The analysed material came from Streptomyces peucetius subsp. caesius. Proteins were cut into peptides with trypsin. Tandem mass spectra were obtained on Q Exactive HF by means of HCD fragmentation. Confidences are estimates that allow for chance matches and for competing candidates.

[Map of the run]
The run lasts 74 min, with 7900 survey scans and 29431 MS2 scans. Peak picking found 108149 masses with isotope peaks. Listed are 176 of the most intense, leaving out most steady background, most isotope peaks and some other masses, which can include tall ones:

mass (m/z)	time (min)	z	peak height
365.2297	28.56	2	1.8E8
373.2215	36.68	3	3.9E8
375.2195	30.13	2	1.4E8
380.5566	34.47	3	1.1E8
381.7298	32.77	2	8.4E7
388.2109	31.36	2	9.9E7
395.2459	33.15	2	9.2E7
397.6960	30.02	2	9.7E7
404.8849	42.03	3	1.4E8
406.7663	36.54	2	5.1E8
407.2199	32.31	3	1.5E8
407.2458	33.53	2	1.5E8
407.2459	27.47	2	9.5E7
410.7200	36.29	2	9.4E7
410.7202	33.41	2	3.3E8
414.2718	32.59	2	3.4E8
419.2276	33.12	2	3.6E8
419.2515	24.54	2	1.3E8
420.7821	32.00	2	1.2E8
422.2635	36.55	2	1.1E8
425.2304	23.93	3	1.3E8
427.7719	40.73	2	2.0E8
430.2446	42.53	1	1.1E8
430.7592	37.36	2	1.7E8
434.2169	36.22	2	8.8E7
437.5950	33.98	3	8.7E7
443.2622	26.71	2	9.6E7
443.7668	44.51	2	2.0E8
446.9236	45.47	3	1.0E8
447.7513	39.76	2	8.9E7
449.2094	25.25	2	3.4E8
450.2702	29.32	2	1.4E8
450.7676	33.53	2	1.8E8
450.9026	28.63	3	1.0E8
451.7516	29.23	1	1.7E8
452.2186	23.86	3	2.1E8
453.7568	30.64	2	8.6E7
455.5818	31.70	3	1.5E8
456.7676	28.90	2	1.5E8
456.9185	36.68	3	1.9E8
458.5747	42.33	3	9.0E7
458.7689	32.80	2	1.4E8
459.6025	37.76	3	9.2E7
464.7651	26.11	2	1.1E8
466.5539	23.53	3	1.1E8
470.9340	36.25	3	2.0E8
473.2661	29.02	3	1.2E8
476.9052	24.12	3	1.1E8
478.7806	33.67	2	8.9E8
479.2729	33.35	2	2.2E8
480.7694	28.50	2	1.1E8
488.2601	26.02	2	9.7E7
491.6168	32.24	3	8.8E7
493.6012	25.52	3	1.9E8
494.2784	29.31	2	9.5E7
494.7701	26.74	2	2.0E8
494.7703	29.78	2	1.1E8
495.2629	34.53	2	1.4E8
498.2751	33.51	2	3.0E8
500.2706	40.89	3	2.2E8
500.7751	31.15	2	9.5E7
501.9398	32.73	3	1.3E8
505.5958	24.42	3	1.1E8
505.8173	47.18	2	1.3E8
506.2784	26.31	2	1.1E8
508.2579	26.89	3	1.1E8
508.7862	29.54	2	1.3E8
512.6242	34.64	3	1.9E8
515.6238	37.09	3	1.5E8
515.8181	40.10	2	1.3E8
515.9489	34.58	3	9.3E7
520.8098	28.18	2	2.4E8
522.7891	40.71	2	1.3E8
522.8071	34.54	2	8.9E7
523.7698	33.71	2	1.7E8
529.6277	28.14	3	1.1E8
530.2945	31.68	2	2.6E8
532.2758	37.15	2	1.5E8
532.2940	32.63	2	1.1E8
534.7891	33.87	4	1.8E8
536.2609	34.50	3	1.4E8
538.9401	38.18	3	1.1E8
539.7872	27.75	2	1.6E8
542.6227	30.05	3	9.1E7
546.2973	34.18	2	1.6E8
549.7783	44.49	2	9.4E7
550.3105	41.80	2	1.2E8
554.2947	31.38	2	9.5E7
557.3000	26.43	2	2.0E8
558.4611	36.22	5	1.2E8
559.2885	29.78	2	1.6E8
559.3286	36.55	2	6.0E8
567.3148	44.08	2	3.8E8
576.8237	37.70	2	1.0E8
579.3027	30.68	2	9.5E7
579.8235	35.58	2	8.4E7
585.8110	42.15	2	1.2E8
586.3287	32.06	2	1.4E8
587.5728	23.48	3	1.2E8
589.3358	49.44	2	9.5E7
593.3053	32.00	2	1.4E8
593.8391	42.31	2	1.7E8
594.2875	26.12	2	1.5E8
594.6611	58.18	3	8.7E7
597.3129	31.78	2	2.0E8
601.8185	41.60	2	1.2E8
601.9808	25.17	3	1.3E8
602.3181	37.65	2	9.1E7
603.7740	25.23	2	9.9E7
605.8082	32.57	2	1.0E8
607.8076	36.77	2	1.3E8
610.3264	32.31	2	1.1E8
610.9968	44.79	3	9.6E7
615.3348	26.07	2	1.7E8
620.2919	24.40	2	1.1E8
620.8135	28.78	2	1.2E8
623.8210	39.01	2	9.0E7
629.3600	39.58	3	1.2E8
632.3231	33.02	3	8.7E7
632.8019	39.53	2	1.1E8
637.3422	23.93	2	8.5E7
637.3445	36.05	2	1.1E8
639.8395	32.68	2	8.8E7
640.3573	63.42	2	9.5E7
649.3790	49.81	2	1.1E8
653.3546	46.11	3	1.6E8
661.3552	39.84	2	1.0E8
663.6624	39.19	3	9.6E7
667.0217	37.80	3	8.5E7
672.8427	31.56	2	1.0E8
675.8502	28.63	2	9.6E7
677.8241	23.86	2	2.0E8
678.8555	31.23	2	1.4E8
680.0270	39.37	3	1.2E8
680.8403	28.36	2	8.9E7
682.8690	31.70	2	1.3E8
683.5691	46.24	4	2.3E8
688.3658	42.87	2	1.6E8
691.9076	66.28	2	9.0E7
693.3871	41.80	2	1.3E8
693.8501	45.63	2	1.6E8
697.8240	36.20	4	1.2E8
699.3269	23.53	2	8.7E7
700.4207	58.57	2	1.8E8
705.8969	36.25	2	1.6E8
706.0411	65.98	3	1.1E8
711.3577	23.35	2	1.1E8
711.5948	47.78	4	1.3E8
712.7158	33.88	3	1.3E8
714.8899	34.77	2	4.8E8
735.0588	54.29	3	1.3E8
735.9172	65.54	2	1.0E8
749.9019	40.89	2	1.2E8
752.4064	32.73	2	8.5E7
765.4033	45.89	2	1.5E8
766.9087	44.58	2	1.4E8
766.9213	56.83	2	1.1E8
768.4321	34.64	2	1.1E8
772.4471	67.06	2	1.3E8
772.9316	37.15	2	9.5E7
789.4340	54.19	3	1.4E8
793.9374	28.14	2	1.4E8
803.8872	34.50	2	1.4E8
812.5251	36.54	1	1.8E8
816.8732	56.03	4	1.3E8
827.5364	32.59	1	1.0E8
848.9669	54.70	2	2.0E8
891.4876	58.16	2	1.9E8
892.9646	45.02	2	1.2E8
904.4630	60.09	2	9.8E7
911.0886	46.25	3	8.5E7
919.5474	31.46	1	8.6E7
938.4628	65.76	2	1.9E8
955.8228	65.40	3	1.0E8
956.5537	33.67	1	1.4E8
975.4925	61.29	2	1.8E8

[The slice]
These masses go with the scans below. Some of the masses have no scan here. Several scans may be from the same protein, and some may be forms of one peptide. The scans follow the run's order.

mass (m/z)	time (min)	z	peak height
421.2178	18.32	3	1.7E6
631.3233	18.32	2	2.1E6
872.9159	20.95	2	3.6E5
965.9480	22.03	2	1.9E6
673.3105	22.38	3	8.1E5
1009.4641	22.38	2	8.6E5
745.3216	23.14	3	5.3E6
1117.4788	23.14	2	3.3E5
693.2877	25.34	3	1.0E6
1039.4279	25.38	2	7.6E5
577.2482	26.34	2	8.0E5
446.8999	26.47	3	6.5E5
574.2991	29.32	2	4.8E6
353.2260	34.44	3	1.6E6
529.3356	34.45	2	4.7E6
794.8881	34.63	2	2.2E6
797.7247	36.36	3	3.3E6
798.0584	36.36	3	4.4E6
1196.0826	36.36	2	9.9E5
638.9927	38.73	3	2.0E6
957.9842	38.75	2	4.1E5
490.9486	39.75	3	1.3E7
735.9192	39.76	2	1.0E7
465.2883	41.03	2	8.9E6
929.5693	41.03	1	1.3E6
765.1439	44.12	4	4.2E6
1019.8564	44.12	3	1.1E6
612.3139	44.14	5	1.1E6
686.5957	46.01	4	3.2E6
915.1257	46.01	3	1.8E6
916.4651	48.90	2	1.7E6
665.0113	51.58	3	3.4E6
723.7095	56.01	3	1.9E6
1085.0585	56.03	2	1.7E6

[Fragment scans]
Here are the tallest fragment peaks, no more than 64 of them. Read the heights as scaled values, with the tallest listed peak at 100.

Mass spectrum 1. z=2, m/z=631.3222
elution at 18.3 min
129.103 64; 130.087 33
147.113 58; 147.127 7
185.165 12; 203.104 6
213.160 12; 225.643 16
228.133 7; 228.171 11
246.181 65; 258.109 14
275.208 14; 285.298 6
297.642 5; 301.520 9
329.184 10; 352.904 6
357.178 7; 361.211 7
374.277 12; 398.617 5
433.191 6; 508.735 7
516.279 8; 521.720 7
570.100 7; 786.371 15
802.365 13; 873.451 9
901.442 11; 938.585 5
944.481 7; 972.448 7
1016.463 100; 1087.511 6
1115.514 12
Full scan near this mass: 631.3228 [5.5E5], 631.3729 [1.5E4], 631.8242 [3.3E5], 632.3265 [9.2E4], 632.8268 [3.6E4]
Best hit: TEARGDTAVDVK
Chance of being right: 90%
Source protein: Transcription termination factor Rho (rho, A0ABY6IBZ3)
Peak annotations:
1016.463 b10
246.181 y2
129.103 y1-H2O
147.113 y1
130.087 y1-NH3
802.365 b8
1115.514 b11
228.171 y2-H2O
901.442 b9
516.279 y10^2
508.735 b10^2
361.211 y3
203.104 a2

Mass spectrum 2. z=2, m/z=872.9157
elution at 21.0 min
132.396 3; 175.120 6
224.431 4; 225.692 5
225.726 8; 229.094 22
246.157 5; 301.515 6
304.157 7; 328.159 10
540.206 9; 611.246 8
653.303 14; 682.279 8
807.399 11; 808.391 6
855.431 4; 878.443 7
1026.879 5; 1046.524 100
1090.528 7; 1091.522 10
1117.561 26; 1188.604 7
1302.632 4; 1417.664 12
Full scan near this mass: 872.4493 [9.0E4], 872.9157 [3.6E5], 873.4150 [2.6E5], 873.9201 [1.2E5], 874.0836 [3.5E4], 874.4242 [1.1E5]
Best hit: NNVDNAAPAAGAASGTTSR
Chance of being right: 99%
Source protein: Transcription termination factor Rho (rho, A0ABY6IBZ3)
Peak annotations:
1046.524 y12
1117.561 y13
229.094 b2
1417.664 y16
807.399 y9
328.159 b3
540.206 b5-NH3
611.246 b6-NH3
682.279 b7-NH3
878.443 y10
1188.604 y14
175.120 y1
1302.632 y15

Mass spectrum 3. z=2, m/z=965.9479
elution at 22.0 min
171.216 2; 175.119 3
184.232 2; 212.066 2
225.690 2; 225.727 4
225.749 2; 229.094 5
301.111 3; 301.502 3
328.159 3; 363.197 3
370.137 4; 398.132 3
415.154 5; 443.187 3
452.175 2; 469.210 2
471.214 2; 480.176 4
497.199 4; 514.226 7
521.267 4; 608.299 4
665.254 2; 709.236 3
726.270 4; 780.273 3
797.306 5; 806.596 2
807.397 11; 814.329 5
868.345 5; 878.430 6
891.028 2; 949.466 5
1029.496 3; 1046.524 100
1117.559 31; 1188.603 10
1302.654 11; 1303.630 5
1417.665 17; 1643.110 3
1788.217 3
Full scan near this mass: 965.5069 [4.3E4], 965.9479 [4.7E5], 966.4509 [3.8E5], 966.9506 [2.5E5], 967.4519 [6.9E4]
Compared with scan 2, the neutral mass is about 186.06 Da heavier. Recurring here: scan 2's y1, y9, y10, y12, y13, y14, y15 and y16. Moved by the same mass: scan 2's b2 to 415.154 (b4 here), b3 to 514.226 (b5 here).
Best hit: ADNNVDNAAPAAGAASGTTSR
Chance of being right: 99%
Source protein: Transcription termination factor Rho (rho, A0ABY6IBZ3)
Peak annotations:
1046.524 y12
1117.559 y13
1417.665 y16
807.397 y9
1302.654 y15
1188.603 y14
514.226 b5
878.430 y10
797.306 b8-NH3
229.094 internal-NN
415.154 b4
868.345 b9-NH3
949.466 y11
814.329 b8
608.299 y6
521.267 y5
497.199 b5-NH3
726.270 b7-NH3
398.132 b4-NH3
301.111 b3
363.197 y3
328.159 internal-NNV
443.187 internal-DNNV
175.119 y1
1029.496 y12-NH3

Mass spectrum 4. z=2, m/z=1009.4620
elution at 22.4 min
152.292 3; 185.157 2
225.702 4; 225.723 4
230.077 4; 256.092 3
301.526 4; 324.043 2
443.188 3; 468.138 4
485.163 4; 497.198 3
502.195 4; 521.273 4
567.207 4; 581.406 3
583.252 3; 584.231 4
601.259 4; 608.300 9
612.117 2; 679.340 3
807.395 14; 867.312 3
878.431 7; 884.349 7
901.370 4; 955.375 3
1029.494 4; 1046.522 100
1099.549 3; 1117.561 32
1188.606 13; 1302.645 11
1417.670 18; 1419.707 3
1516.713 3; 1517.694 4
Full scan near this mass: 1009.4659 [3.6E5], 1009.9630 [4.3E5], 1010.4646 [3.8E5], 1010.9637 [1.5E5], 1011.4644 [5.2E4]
Against scan 3, this peptide measures about 87.03 Da heavier. The peaks in common include that scan's y6, y9, y10, y12, y13, y14, y15 and y16. Moved by the same mass: scan 3's b4 to 502.195 (b5 here), b5 to 601.259 (b6 here), b8 to 901.370 (b9 here).
Best hit: SADNNVDNAAPAAGAASGTTSR
Chance of being right: 99%
Source protein: Transcription termination factor Rho (rho, A0ABY6IBZ3)
Peak annotations:
1046.522 y12
1117.561 y13
1417.670 y16
807.395 y9
1188.606 y14
1302.645 y15
608.300 y6
878.431 y10
884.349 b9-NH3
601.259 b6
1029.494 y12-NH3
485.163 b5-NH3
230.077 internal-DN
521.273 y5
901.370 b9
502.195 b5
584.231 b6-NH3
679.340 y7
1516.713 y17
955.375 b10-NH3
256.092 b3-H2O
583.252 b6-H2O
443.188 internal-DNNV
1099.549 y13-H2O

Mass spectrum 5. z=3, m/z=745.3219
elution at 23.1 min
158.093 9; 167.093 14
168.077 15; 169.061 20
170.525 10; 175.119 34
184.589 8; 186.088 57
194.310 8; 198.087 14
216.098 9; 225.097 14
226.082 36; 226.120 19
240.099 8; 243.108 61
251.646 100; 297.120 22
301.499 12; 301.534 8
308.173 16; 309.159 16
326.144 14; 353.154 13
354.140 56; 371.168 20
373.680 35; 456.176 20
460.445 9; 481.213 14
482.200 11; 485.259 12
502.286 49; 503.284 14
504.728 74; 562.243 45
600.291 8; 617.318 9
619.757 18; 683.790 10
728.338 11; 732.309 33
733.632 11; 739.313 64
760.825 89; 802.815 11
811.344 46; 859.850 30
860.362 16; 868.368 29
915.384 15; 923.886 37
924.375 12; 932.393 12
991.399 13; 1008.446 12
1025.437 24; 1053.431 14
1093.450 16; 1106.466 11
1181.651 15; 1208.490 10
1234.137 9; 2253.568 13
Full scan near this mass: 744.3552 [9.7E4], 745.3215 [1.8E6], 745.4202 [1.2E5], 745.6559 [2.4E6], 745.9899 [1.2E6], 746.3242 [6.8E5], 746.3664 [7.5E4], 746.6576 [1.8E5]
Best hit: QGGQQNTGPQDDFDEDGGGRR
Chance of being right: 99%
Source protein: Transcription termination factor Rho (rho, A0ABY6IBZ3)
Peak annotations:
251.646 y5^2
760.825 y14^2
504.728 y9^2
739.313 p-H2O^3
243.108 b3
186.088 b2
354.140 b4-NH3
502.286 y5
811.344 y15^2
562.243 y10^2
923.886 y17-NH3^2
226.082 b3-NH3
373.680 y7^2
175.119 y1
732.309 y13^2
859.850 y16-NH3^2
868.368 y16^2
169.061 b2-NH3
371.168 b4
456.176 internal-PQDD
226.120 internal-PQ
619.757 y11^2
309.159 y6^2
1093.450 b11-H2O
168.077 b2-H2O
198.087 internal-NT-H2O
481.213 b5-H2O
1053.431 y20^2
225.097 b3-H2O
353.154 b4-H2O
932.393 y17^2
1008.446 y9
485.259 y5-NH3
482.200 b5-NH3
1106.466 y10-NH3
728.338 y7-H2O
1208.490 b12-H2O
683.790 y12^2
158.093 a2
617.318 y6
216.098 internal-NT
600.291 y6-NH3

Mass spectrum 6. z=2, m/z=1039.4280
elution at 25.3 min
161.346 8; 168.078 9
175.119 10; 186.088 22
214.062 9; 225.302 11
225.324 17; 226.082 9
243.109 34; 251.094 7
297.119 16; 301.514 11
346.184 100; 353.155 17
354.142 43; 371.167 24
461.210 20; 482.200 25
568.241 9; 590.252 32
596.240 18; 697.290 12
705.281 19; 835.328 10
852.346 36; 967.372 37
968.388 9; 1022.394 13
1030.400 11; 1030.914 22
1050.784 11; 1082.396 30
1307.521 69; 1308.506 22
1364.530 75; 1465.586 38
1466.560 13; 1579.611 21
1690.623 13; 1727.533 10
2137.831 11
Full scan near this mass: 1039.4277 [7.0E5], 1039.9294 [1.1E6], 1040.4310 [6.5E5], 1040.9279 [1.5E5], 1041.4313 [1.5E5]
Relative to scan 5, this peptide measures about 156.10 Da lighter. The peaks in common include that scan's b2, b3, b4 and y1. Shifted by that mass: that scan's y5 to 346.184 (y4 here), y6 to 461.210 (y5 here), y9 to 852.346 (y8 here).
Best hit: QGGQQNTGPQDDFDEDGGGR
Chance of being right: 99%
Source protein: Transcription termination factor Rho (rho, A0ABY6IBZ3)
Peak annotations:
346.184 y4
1364.530 y13
1307.521 y12
354.142 b4-NH3
1465.586 y14
967.372 y9
852.346 y8
243.109 b3
590.252 y6
1082.396 y10
482.200 b5-NH3
371.167 b4
186.088 b2
1030.914 p-NH3^2
1579.611 y15
461.210 y5
705.281 y7
596.240 b6-NH3
353.155 b4-H2O
697.290 b7-NH3
175.119 y1
835.328 y8-NH3
226.082 b3-NH3
168.078 b2-H2O

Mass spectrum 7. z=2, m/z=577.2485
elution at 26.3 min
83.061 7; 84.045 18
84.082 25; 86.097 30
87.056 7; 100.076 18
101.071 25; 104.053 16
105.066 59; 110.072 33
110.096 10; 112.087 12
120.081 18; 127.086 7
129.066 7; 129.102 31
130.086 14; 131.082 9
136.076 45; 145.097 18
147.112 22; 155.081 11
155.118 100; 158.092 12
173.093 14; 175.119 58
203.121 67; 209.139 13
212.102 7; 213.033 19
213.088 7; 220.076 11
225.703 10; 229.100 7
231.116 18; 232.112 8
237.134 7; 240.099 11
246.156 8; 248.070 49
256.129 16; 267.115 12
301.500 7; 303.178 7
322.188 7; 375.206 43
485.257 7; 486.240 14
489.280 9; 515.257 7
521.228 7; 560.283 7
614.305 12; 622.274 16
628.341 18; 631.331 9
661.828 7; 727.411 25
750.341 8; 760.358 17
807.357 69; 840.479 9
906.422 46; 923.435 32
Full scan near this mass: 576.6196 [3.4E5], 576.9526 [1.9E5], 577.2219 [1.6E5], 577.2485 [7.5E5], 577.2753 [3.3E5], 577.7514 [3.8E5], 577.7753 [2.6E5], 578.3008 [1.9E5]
Best hit: SC(+57.02)VGQTWC(+57.02)R
Chance of being right: 99%
Source protein: assimilatory sulfite reductase (ferredoxin) (nirB, A0ABY6IL03)
Peak annotations:
807.357 y6
175.119 y1
248.070 b2
906.422 y7
101.071 imm(Q)
84.045 imm(Q-NH3)
622.274 y4
158.092 y1-NH3
112.087 imm(R-NH3)
220.076 a2
750.341 y5
521.228 y3

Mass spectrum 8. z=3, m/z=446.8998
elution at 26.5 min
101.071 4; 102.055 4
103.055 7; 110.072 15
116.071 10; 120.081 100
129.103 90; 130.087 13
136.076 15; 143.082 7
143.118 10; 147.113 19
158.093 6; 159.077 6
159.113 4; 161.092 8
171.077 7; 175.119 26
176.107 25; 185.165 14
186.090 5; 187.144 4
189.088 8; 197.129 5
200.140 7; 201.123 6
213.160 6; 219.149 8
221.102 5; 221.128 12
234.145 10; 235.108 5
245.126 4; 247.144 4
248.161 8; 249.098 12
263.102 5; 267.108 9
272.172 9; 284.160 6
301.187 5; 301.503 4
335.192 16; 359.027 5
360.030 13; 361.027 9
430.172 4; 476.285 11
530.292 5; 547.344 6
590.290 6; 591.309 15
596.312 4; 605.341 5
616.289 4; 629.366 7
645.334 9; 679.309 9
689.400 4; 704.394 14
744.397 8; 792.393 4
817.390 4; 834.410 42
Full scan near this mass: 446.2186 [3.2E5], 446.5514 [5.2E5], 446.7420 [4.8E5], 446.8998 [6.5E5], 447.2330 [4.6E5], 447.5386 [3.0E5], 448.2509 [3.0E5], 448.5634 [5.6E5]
Best hit: FTGAKPFTEGQR
Chance of being right: 90%
Peak annotations:
120.081 imm(F)
834.410 y7
175.119 y1
221.128 a2
590.290 y5
158.093 y1-NH3
596.312 y11^2
101.071 imm(Q)
102.055 imm(E)
245.126 y4^2
817.390 y7-NH3

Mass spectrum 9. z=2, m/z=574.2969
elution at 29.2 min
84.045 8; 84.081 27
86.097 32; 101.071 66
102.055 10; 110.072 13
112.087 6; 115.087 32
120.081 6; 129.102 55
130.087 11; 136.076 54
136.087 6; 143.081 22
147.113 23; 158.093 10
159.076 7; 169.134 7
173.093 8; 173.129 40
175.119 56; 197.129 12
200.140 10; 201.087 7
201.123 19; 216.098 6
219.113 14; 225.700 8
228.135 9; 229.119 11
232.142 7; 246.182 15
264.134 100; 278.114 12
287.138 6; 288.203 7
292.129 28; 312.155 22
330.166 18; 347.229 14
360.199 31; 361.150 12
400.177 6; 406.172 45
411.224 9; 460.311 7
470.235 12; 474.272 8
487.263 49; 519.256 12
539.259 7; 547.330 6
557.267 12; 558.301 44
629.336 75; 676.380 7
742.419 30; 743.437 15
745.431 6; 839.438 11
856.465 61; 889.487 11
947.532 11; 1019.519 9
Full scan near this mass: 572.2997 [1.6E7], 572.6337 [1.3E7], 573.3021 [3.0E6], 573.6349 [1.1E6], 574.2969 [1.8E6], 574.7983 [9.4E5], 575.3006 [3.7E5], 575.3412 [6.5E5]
Best hit: (+57.02)-AYNLAAPASGR
Chance of being right: 85%
Source protein: Transcription termination factor Rho (rho, A0ABY6IBZ3)
Peak annotations:
264.134 a2
629.336 y7
101.071 a1
856.465 y9
175.119 y1
136.076 imm(Y)
487.263 y5
406.172 b3
558.301 y6
115.087 internal-AA-CO
86.097 imm(L/I)
742.419 y8
292.129 b2
143.081 internal-AA
470.235 y5-NH3
519.256 b4
278.114 internal-YN
839.438 y9-NH3
158.093 y1-NH3
200.140 internal-NL-CO
1019.519 y10
228.135 internal-NL
232.142 y2
159.076 internal-AS
112.087 imm(R-NH3)
216.098 internal-ASG

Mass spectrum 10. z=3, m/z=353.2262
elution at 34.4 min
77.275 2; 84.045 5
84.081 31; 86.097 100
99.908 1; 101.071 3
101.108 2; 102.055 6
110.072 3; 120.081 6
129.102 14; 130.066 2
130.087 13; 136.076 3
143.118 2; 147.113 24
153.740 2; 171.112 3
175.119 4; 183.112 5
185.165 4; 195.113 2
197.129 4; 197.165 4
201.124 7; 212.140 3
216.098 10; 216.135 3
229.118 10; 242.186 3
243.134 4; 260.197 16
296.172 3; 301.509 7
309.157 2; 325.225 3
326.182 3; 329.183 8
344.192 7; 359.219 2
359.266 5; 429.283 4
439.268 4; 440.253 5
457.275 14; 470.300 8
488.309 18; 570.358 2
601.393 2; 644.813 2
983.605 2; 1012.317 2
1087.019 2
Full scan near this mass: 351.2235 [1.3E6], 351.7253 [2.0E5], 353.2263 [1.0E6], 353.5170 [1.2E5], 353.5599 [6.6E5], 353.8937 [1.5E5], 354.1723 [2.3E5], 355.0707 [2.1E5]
Best hit: KSQLIEVIK
Chance of being right: 99%
Source protein: Transcription termination factor Rho (rho, A0ABY6IBZ3)
Peak annotations:
86.097 imm(L/I)
84.081 imm(K-NH3)
147.113 y1
488.309 y4
260.197 y2
457.275 b4
129.102 y1-H2O
130.087 y1-NH3
229.118 internal-EV
216.098 internal-SQ
470.300 y4-H2O
329.183 internal-SQL
201.124 internal-EV-CO
344.192 b3
102.055 imm(E)
440.253 b4-NH3
359.266 y3
84.045 imm(E-H2O)
243.134 internal-IE
439.268 b4-H2O
429.283 a4
242.186 y2-H2O
326.182 b3-H2O
216.135 b2
101.071 imm(Q)
601.393 y5
101.108 a1
570.358 b5

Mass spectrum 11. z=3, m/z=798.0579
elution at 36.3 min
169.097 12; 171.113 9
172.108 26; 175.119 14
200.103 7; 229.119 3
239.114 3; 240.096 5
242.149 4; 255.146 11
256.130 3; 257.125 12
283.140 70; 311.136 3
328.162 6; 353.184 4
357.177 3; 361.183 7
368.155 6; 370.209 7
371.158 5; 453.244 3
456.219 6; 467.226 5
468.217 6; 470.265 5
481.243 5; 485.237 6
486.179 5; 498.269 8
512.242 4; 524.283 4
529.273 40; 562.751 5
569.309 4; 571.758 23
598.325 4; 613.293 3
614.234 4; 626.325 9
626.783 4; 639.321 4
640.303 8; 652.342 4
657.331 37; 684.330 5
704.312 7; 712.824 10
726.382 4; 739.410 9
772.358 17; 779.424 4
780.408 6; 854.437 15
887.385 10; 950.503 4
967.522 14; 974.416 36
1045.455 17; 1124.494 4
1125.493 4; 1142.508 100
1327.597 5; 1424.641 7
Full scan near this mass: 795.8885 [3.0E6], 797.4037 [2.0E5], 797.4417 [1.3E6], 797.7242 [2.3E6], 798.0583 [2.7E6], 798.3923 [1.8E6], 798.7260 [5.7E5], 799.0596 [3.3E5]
Best hit: AVAQQQIDIPGQPASDDQPAGER selected as M+1
Chance of being right: 99%
Source protein: Transcription termination factor Rho (rho, A0ABY6IBZ3)
Peak annotations:
1142.508 y11
283.140 internal-PGQ
529.273 y5
657.331 y6
974.416 y9
172.108 internal-AQ-CO
571.758 y11^2
772.358 y7
1045.455 y10
854.437 b8
175.119 y1
967.522 b9
169.097 internal-PA
257.125 internal-QQ
712.824 y14^2
887.385 y8
626.325 b6
739.410 b7
171.113 b2
640.303 y6-NH3
498.269 b5
200.103 internal-AQ
370.209 b4
361.183 y3
1424.641 y14
704.312 y14-NH3^2
328.162 internal-AQQ
485.237 internal-QQID
456.219 internal-AQQQ
562.751 y11-H2O^2
481.243 b5-NH3
371.158 internal-PASD
470.265 internal-QIDI
1327.597 y13
639.321 y6-H2O
512.242 y5-NH3
1125.493 y11-H2O 13C
626.783 y12-H2O^2
950.503 b9-NH3
1124.494 y11-H2O
242.149 b3
353.184 b4-NH3
357.177 internal-QID
229.119 internal-ID
256.130 internal-PAS

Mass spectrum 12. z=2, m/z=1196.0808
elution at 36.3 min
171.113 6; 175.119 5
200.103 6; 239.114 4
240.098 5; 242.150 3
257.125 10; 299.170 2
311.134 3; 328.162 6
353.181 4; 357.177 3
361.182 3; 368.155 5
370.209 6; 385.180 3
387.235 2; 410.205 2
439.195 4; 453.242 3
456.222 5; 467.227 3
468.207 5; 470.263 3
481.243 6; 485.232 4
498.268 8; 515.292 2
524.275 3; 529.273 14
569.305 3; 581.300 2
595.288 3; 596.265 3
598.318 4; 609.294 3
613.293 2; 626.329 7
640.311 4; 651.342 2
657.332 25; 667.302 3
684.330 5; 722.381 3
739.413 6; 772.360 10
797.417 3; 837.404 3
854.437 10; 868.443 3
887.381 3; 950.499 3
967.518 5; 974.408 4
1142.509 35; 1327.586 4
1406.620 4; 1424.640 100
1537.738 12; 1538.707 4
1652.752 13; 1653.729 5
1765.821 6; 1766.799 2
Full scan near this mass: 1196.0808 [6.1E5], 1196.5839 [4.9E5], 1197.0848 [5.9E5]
Best hit: AVAQQQIDIPGQPASDDQPAGER
Chance of being right: 99%
Source protein: Transcription termination factor Rho (rho, A0ABY6IBZ3)
Peak annotations:
1424.640 y14
1142.509 y11
657.332 y6
529.273 y5
1652.752 y16
1537.738 y15
854.437 b8
257.125 internal-QQ
772.360 y7
498.268 b5
626.329 b6
200.103 internal-AQ
328.162 internal-AQQ
370.209 b4
739.413 b7
481.243 b5-NH3
171.113 b2
1765.821 y17
967.518 b9
456.222 internal-AQQQ
175.119 y1
1327.586 y13
974.408 y9
485.232 internal-QQID
1406.620 y14-H2O
353.181 b4-NH3
640.311 y6-NH3
357.177 internal-QID
609.294 b6-NH3
385.180 internal-QQQ
837.404 b8-NH3
470.263 internal-QIDI
242.150 b3
361.182 y3
722.381 b7-NH3
950.499 b9-NH3
887.381 y8
299.170 internal-VAQ

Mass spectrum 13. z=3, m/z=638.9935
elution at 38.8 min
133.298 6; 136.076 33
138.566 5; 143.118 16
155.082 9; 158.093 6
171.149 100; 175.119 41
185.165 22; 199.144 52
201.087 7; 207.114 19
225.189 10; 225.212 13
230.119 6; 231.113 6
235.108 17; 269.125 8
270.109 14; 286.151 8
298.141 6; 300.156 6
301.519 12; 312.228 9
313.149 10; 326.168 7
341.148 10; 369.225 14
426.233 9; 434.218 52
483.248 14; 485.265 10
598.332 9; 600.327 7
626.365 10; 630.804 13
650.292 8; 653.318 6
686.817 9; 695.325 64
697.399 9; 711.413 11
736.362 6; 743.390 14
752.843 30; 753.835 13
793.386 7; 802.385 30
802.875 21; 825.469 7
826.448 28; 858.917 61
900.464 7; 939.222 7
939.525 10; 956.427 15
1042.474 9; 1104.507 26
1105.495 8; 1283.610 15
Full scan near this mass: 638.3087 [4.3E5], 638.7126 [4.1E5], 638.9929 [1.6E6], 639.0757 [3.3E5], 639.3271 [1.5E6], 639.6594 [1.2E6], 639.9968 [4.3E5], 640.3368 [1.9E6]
Best hit: VVLVDERPEEVTDMQR
Chance of being right: 99%
Source protein: Transcription termination factor Rho (rho, A0ABY6IBZ3)
Peak annotations:
171.149 a2
695.325 y11^2
858.917 y14^2
199.144 b2
434.218 y3
175.119 y1
752.843 y12^2
1104.507 y9
630.804 y10^2
312.228 b3
686.817 y11-NH3^2
286.151 y2-NH3
650.292 y5
158.093 y1-NH3

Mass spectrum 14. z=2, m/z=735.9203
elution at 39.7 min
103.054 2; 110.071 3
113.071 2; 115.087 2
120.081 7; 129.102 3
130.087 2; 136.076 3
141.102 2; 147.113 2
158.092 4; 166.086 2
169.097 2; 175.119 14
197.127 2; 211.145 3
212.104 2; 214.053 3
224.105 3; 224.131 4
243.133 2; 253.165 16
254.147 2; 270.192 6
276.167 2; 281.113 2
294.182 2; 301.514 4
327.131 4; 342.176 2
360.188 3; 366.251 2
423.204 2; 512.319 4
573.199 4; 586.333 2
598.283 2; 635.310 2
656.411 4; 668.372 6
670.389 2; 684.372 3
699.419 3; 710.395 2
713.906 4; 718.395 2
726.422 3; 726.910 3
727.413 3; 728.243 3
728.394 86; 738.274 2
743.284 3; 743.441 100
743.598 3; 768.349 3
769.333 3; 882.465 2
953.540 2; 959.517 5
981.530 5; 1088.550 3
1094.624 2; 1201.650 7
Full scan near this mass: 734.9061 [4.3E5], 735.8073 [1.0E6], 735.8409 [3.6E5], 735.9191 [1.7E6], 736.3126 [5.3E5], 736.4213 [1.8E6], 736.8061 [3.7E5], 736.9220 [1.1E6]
Best hit: LRLETDPGVLTTR
Chance of being right: 99%
Source protein: Transcription termination factor Rho (rho, A0ABY6IBZ3)
Peak annotations:
743.441 y7
728.394 b6
253.165 b2-NH3
175.119 y1
1201.650 y11
270.192 b2
981.530 b9
959.517 y9
512.319 b4
158.092 y1-NH3
727.413 p-H2O^2 13C
726.422 y7-NH3
1088.550 y10
726.910 p-H2O^2
360.188 y3-NH3
882.465 b8
276.167 y2
243.133 internal-LE
953.540 a9
366.251 b3-NH3
1094.624 b10

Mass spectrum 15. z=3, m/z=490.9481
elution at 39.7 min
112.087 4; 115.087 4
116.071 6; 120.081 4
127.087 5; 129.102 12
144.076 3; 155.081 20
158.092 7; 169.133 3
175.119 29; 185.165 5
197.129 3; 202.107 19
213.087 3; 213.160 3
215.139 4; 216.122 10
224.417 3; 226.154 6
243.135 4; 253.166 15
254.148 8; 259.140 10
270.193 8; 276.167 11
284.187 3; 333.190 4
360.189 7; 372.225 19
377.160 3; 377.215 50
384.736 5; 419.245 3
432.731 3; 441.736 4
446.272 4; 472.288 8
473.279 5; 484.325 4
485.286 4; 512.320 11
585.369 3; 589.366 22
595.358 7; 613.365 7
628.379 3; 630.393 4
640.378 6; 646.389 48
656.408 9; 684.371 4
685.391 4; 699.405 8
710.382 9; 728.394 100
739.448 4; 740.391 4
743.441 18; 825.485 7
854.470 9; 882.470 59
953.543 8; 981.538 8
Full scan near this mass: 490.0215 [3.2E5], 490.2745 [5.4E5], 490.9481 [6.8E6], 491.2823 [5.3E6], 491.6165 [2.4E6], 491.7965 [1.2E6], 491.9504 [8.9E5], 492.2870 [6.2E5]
Same neutral mass as scan 14, in a different charge state and at about the same time. The peaks in common include that scan's b2, b4, b6, b8, b9, y1, y2 and y7.
Best hit: LRLETDPGVLTTR
Chance of being right: 99%
Source protein: Transcription termination factor Rho (rho, A0ABY6IBZ3)
Peak annotations:
728.394 b6
882.470 b8
377.215 y3
646.389 y6
175.119 y1
589.366 y5
155.081 internal-PG
372.225 y7^2
743.441 y7
253.166 b2-NH3
512.320 b4
276.167 y2
259.140 y2-NH3
854.470 a8
710.382 b6-H2O
472.288 y4-H2O
254.148 internal-PGV
953.543 a9
270.193 b2
981.538 b9
158.092 y1-NH3
613.365 b5
360.189 y3-NH3
595.358 b5-H2O
185.165 internal-VL-CO
127.087 b2-NH3^2
215.139 internal-LT
112.087 imm(R-NH3)
484.325 a4
243.135 internal-LE
441.736 b8^2
432.731 b8-H2O^2
197.129 internal-LT-H2O
213.087 internal-DP
628.379 y6-H2O
213.160 internal-VL
585.369 a5

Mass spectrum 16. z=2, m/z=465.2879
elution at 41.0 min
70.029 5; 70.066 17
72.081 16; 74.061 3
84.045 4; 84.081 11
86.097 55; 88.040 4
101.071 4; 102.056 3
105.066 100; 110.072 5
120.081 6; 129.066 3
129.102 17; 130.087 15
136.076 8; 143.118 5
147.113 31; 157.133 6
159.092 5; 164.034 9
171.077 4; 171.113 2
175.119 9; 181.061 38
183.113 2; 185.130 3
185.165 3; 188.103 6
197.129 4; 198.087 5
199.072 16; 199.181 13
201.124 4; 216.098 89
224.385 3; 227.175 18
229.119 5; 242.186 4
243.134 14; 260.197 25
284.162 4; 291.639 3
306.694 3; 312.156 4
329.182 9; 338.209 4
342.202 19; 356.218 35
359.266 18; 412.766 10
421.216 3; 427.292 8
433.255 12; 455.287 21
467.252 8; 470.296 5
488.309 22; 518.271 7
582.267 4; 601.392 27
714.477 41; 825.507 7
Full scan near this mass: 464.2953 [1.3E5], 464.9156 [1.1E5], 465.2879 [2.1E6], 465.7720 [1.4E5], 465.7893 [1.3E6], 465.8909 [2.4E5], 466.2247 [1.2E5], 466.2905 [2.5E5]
Against scan 10, the neutral mass is about 128.10 Da lighter. The peaks in common include scan 10's y1, y2, y3, y4 and y5. Shifted by that mass: that scan's b3 to 216.098 (b2 here), b4 to 329.182 (b3 here).
Best hit: SQLIEVIK
Chance of being right: 99%
Source protein: Transcription termination factor Rho (rho, A0ABY6IBZ3)
Peak annotations:
216.098 b2
86.097 imm(L/I)
714.477 y6
356.218 internal-LIE
147.113 y1
601.392 y5
260.197 y2
488.309 y4
455.287 internal-LIEV
342.202 internal-IEV
227.175 internal-LI
359.266 y3
129.102 y1-H2O
199.072 b2-NH3
72.081 imm(V)
130.087 y1-NH3
243.134 internal-IE
199.181 internal-LI-CO
84.081 imm(K-NH3)
412.766 y7-H2O^2
329.182 b3
825.507 y7-NH3
188.103 a2
229.119 internal-EV
198.087 b2-H2O
470.296 y4-H2O
84.045 imm(E-H2O)
101.071 imm(Q)
338.209 internal-LIE-H2O
242.186 y2-H2O
201.124 internal-EV-CO
312.156 b3-NH3
102.056 imm(E)

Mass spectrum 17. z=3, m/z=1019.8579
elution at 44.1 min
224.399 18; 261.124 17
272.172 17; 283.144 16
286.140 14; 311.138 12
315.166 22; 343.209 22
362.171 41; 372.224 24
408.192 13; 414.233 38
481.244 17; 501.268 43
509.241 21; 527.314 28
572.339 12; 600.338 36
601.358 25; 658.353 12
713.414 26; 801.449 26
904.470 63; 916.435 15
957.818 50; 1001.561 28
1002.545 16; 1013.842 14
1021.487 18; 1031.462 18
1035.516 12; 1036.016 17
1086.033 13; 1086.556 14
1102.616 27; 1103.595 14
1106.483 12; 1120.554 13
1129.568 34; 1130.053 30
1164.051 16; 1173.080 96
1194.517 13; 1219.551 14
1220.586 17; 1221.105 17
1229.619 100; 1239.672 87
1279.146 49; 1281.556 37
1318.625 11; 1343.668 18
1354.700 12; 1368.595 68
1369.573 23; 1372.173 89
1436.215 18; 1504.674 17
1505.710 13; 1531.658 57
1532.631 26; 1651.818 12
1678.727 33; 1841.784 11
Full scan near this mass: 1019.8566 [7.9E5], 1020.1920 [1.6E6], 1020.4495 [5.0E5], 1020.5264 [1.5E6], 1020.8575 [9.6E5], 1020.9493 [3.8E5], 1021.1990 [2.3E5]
Best hit: SVKGEVISSTFDRPAEDHTTVAELAIER
Chance of being right: 99%
Source protein: Transcription termination factor Rho (rho, A0ABY6IBZ3)
Peak annotations:
1229.619 y22^2
1173.080 y21^2
1372.173 y25^2
1239.672 y11
904.470 y16^2
957.818 y26^3
1279.146 y23^2
501.268 b5
414.233 internal-VKGE
600.338 b6
1129.568 y20^2
1001.561 y9
1102.616 y10
801.449 y7
713.414 b7
601.358 y5
372.224 b4
315.166 internal-KGE
1343.668 y24^2
1436.215 y26^2
1036.016 y18^2 13C
1220.586 b23-NH3^2
1221.105 y22-NH3^2
1164.051 y21-H2O^2
286.140 internal-GEV
1013.842 p-H2O^3
1120.554 b21-NH3^2
1086.033 y19^2
572.339 a6
1035.516 y18^2
1651.818 y15
1354.700 y12
Likely interfering peptide: TPYFYSSYDEESEVAPR (2+, m/z 1020.45): y2 272.172, y3 343.209, b3 362.171, b4 509.241, y6 658.353, y8 916.435, y9 1031.462, y11 1281.556, y12 1368.595, y13 1531.658, y14 1678.727, y15 1841.784

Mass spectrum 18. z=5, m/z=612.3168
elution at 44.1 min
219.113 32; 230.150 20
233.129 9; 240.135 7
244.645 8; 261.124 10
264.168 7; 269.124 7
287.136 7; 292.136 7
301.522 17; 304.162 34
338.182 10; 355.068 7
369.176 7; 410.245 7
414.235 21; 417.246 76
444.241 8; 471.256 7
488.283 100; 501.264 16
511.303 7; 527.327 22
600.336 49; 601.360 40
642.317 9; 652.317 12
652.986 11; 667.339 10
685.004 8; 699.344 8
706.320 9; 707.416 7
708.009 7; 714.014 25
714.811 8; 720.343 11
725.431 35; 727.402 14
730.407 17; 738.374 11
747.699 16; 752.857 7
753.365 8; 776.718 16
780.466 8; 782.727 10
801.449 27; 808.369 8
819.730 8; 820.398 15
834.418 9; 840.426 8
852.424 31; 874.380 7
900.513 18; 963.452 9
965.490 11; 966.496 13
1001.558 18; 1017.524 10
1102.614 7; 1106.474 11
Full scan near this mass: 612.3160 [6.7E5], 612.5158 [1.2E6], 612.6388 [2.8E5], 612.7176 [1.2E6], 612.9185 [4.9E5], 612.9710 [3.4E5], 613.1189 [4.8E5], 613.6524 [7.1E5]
Same neutral mass as scan 17, in a different charge state and at about the same time. The peaks in common include that scan's b5, b6, y5, y7, y9 and y10.
Best hit: SVKGEVISSTFDRPAEDHTTVAELAIER
Chance of being right: 99%
Source protein: Transcription termination factor Rho (rho, A0ABY6IBZ3)
Peak annotations:
488.283 y4
417.246 y3
600.336 b6
601.360 y5
304.162 y2
852.424 b16^2
801.449 y7
414.235 internal-VKGE
1001.558 y9
900.513 y8
730.407 y6
776.718 b22^3
501.264 b5
244.645 y4^2
819.730 b23^3
753.365 y20^3
444.241 b9^2
471.256 y4-NH3
287.136 y2-NH3
1102.614 y10

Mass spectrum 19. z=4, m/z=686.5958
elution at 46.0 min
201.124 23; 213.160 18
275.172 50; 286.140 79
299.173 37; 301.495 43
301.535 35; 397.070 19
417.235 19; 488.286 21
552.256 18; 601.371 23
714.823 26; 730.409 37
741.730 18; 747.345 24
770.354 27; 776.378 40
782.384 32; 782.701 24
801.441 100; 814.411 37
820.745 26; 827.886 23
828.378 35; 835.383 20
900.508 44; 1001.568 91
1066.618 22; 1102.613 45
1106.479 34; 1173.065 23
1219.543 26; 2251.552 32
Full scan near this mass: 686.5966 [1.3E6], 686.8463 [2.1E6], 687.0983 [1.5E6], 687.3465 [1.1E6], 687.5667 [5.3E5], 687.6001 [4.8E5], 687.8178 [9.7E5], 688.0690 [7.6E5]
Compared with scan 18, this peptide measures about 314.19 Da lighter. Shared peaks include that scan's y4, y5, y6, y7, y8, y9 and y10. Shifted by that mass: that scan's b6 to 286.140 (b3 here).
Best hit: GEVISSTFDRPAEDHTTVAELAIER
Chance of being right: 90%
Source protein: Transcription termination factor Rho (rho, A0ABY6IBZ3)
Peak annotations:
801.441 y7
1001.568 y9
286.140 b3
1102.613 y10
900.508 y8
776.378 b22^3
730.409 y6
782.384 y21^3
1173.065 y21^2
601.371 y5
201.124 internal-IS
488.286 y4
213.160 internal-VI

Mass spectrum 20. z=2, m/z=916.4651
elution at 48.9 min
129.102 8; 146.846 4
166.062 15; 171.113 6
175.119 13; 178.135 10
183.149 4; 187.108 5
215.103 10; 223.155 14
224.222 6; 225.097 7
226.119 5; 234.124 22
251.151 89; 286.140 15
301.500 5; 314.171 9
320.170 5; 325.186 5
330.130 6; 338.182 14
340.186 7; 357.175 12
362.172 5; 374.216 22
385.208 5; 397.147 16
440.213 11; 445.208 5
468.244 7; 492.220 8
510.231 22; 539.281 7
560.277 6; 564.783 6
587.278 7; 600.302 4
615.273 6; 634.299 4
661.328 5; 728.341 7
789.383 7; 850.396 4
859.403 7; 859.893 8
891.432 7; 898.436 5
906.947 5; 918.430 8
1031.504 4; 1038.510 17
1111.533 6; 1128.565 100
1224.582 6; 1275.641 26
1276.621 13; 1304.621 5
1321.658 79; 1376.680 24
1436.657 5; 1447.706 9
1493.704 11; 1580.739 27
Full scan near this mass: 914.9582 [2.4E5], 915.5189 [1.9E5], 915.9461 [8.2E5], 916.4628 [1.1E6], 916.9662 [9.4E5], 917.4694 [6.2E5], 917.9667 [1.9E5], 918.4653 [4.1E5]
Best hit: VDVAATFPLEQTADAQR
Chance of being right: 99%
Peak annotations:
1128.565 y10
1275.641 y11
1376.680 y12
374.216 y3
286.140 internal-DVA
175.119 y1
357.175 internal-DVAA
215.103 b2
314.171 b3
1447.706 y13
918.430 y8
789.383 y7
539.281 b6-H2O
340.186 internal-PLE
468.244 internal-PLEQ
560.277 y5
1111.533 y10-NH3
564.783 y10^2
187.108 a2
661.328 y6
385.208 b4
1031.504 y9

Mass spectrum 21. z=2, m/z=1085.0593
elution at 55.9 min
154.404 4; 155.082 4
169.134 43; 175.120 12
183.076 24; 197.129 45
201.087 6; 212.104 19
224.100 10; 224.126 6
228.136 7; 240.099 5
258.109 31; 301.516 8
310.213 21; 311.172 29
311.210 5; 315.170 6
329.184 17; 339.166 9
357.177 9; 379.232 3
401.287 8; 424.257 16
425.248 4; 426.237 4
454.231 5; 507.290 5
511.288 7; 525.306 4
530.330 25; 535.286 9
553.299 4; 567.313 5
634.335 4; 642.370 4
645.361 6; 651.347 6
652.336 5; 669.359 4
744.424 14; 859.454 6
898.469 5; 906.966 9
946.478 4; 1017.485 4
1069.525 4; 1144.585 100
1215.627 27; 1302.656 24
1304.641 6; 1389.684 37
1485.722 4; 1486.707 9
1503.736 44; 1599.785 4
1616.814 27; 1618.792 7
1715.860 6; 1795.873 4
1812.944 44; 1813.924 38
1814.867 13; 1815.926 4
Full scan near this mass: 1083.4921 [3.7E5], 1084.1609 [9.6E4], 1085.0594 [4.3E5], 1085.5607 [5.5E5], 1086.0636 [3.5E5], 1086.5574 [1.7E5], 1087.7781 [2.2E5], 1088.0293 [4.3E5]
Best hit: EAGVPVLNSSAPTSDVDELIR
Chance of being right: 99%
Peak annotations:
1144.585 y10
197.129 internal-VP
1812.944 y17
1503.736 y14
169.134 internal-VP-CO
1389.684 y13
258.109 b3
1215.627 y11
1616.814 y15
530.330 y4
183.076 b2-H2O
1302.656 y12
310.213 internal-PVL
329.184 a4
424.257 internal-PVLN
744.424 y6
175.120 y1
339.166 b4-H2O
906.966 y17^2
1486.707 y14-NH3
357.177 b4
535.286 b6-H2O
401.287 y3
228.136 internal-LN
511.288 internal-PVLNS
859.454 y7
201.087 b2
315.170 internal-LNS
645.361 y5
240.099 b3-H2O
898.469 y17-NH3^2
454.231 b5
946.478 y8
1599.785 y15-NH3
426.237 a5
525.306 a6
553.299 b6
1485.722 y14-H2O

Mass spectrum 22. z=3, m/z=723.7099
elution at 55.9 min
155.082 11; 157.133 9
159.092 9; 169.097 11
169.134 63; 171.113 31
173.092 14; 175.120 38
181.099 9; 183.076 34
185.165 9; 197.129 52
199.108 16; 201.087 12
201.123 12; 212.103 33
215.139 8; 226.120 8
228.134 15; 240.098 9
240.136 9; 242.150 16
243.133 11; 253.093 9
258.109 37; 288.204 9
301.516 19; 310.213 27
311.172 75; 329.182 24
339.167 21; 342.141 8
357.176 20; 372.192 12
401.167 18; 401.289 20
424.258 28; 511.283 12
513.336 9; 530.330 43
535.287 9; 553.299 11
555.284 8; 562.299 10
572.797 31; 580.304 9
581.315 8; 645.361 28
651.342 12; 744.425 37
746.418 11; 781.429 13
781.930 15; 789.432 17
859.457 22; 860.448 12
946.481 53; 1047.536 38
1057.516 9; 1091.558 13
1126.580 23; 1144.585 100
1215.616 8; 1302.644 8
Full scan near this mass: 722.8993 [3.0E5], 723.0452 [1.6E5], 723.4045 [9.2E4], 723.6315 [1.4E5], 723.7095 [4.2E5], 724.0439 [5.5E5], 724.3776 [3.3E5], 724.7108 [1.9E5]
Same neutral mass as scan 21, in a different charge state and at about the same time. Recurring here: scan 21's y4, y5, y6, y7, y8, y10, y11 and y12.
Best hit: EAGVPVLNSSAPTSDVDELIR
Chance of being right: 99%
Peak annotations:
1144.585 y10
169.134 internal-VP-CO
946.481 y8
197.129 internal-VP
530.330 y4
175.120 y1
1047.536 y9
258.109 b3
744.425 y6
183.076 b2-H2O
572.797 y10^2
171.113 internal-PT-CO
424.258 internal-PVLN
645.361 y5
310.213 internal-PVL
329.182 a4
1126.580 y10-H2O
859.457 y7
339.167 b4-H2O
357.176 b4
401.289 y3
401.167 internal-PTSD
199.108 internal-PT
228.134 internal-LN
173.092 a2
201.087 b2
243.133 internal-EL
553.299 b6
169.097 internal-AP
181.099 internal-PT-H2O
288.204 y2
240.098 b3-H2O
535.287 b6-H2O
1215.616 y11
1302.644 y12
215.139 internal-EL-CO

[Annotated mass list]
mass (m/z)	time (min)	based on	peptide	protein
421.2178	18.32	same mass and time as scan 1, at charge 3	TEARGDTAVDVK	rho
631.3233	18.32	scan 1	TEARGDTAVDVK	rho
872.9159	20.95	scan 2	NNVDNAAPAAGAASGTTSR	rho
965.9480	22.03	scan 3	ADNNVDNAAPAAGAASGTTSR	rho
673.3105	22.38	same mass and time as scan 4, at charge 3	SADNNVDNAAPAAGAASGTTSR	rho
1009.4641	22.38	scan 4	SADNNVDNAAPAAGAASGTTSR	rho
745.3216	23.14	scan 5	QGGQQNTGPQDDFDEDGGGRR	rho
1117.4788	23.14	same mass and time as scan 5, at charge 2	QGGQQNTGPQDDFDEDGGGRR	rho
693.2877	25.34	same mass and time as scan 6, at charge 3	QGGQQNTGPQDDFDEDGGGR	rho
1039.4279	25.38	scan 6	QGGQQNTGPQDDFDEDGGGR	rho
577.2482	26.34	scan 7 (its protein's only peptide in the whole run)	SC(+57.02)VGQTWC(+57.02)R	nirB (rests on one peptide)
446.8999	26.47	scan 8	FTGAKPFTEGQR	-
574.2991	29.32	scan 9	(+57.02)-AYNLAAPASGR	rho
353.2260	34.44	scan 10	KSQLIEVIK	rho
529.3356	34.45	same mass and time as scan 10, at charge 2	KSQLIEVIK	rho
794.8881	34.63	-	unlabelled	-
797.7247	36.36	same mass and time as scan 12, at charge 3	AVAQQQIDIPGQPASDDQPAGER	rho
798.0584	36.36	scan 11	AVAQQQIDIPGQPASDDQPAGER selected as M+1	rho
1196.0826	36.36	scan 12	AVAQQQIDIPGQPASDDQPAGER	rho
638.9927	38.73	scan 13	VVLVDERPEEVTDMQR	rho
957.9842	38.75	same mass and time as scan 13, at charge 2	VVLVDERPEEVTDMQR	rho
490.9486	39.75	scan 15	LRLETDPGVLTTR	rho
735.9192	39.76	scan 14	LRLETDPGVLTTR	rho
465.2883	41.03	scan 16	SQLIEVIK	rho
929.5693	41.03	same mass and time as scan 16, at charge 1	SQLIEVIK	rho
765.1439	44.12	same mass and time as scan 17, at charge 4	SVKGEVISSTFDRPAEDHTTVAELAIER	rho
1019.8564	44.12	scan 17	SVKGEVISSTFDRPAEDHTTVAELAIER	rho
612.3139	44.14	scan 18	SVKGEVISSTFDRPAEDHTTVAELAIER	rho
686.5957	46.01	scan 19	GEVISSTFDRPAEDHTTVAELAIER	rho
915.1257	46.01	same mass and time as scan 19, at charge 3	GEVISSTFDRPAEDHTTVAELAIER	rho
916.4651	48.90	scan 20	VDVAATFPLEQTADAQR	-
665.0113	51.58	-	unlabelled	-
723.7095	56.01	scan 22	EAGVPVLNSSAPTSDVDELIR	-
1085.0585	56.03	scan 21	EAGVPVLNSSAPTSDVDELIR	-

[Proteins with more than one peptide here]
- Scans 1, 2, 3, 4, 5, 6, 9, 10, 11, 12, 13, 14, 15, 16, 17, 18 and 19: 14 peptides of Transcription termination factor Rho (rho, A0ABY6IBZ3). These scans cover residues 11-32, 65-73, 133-155, 171-182, 258-278, 406-418, 464-507 and 531-541 of its 686 residues.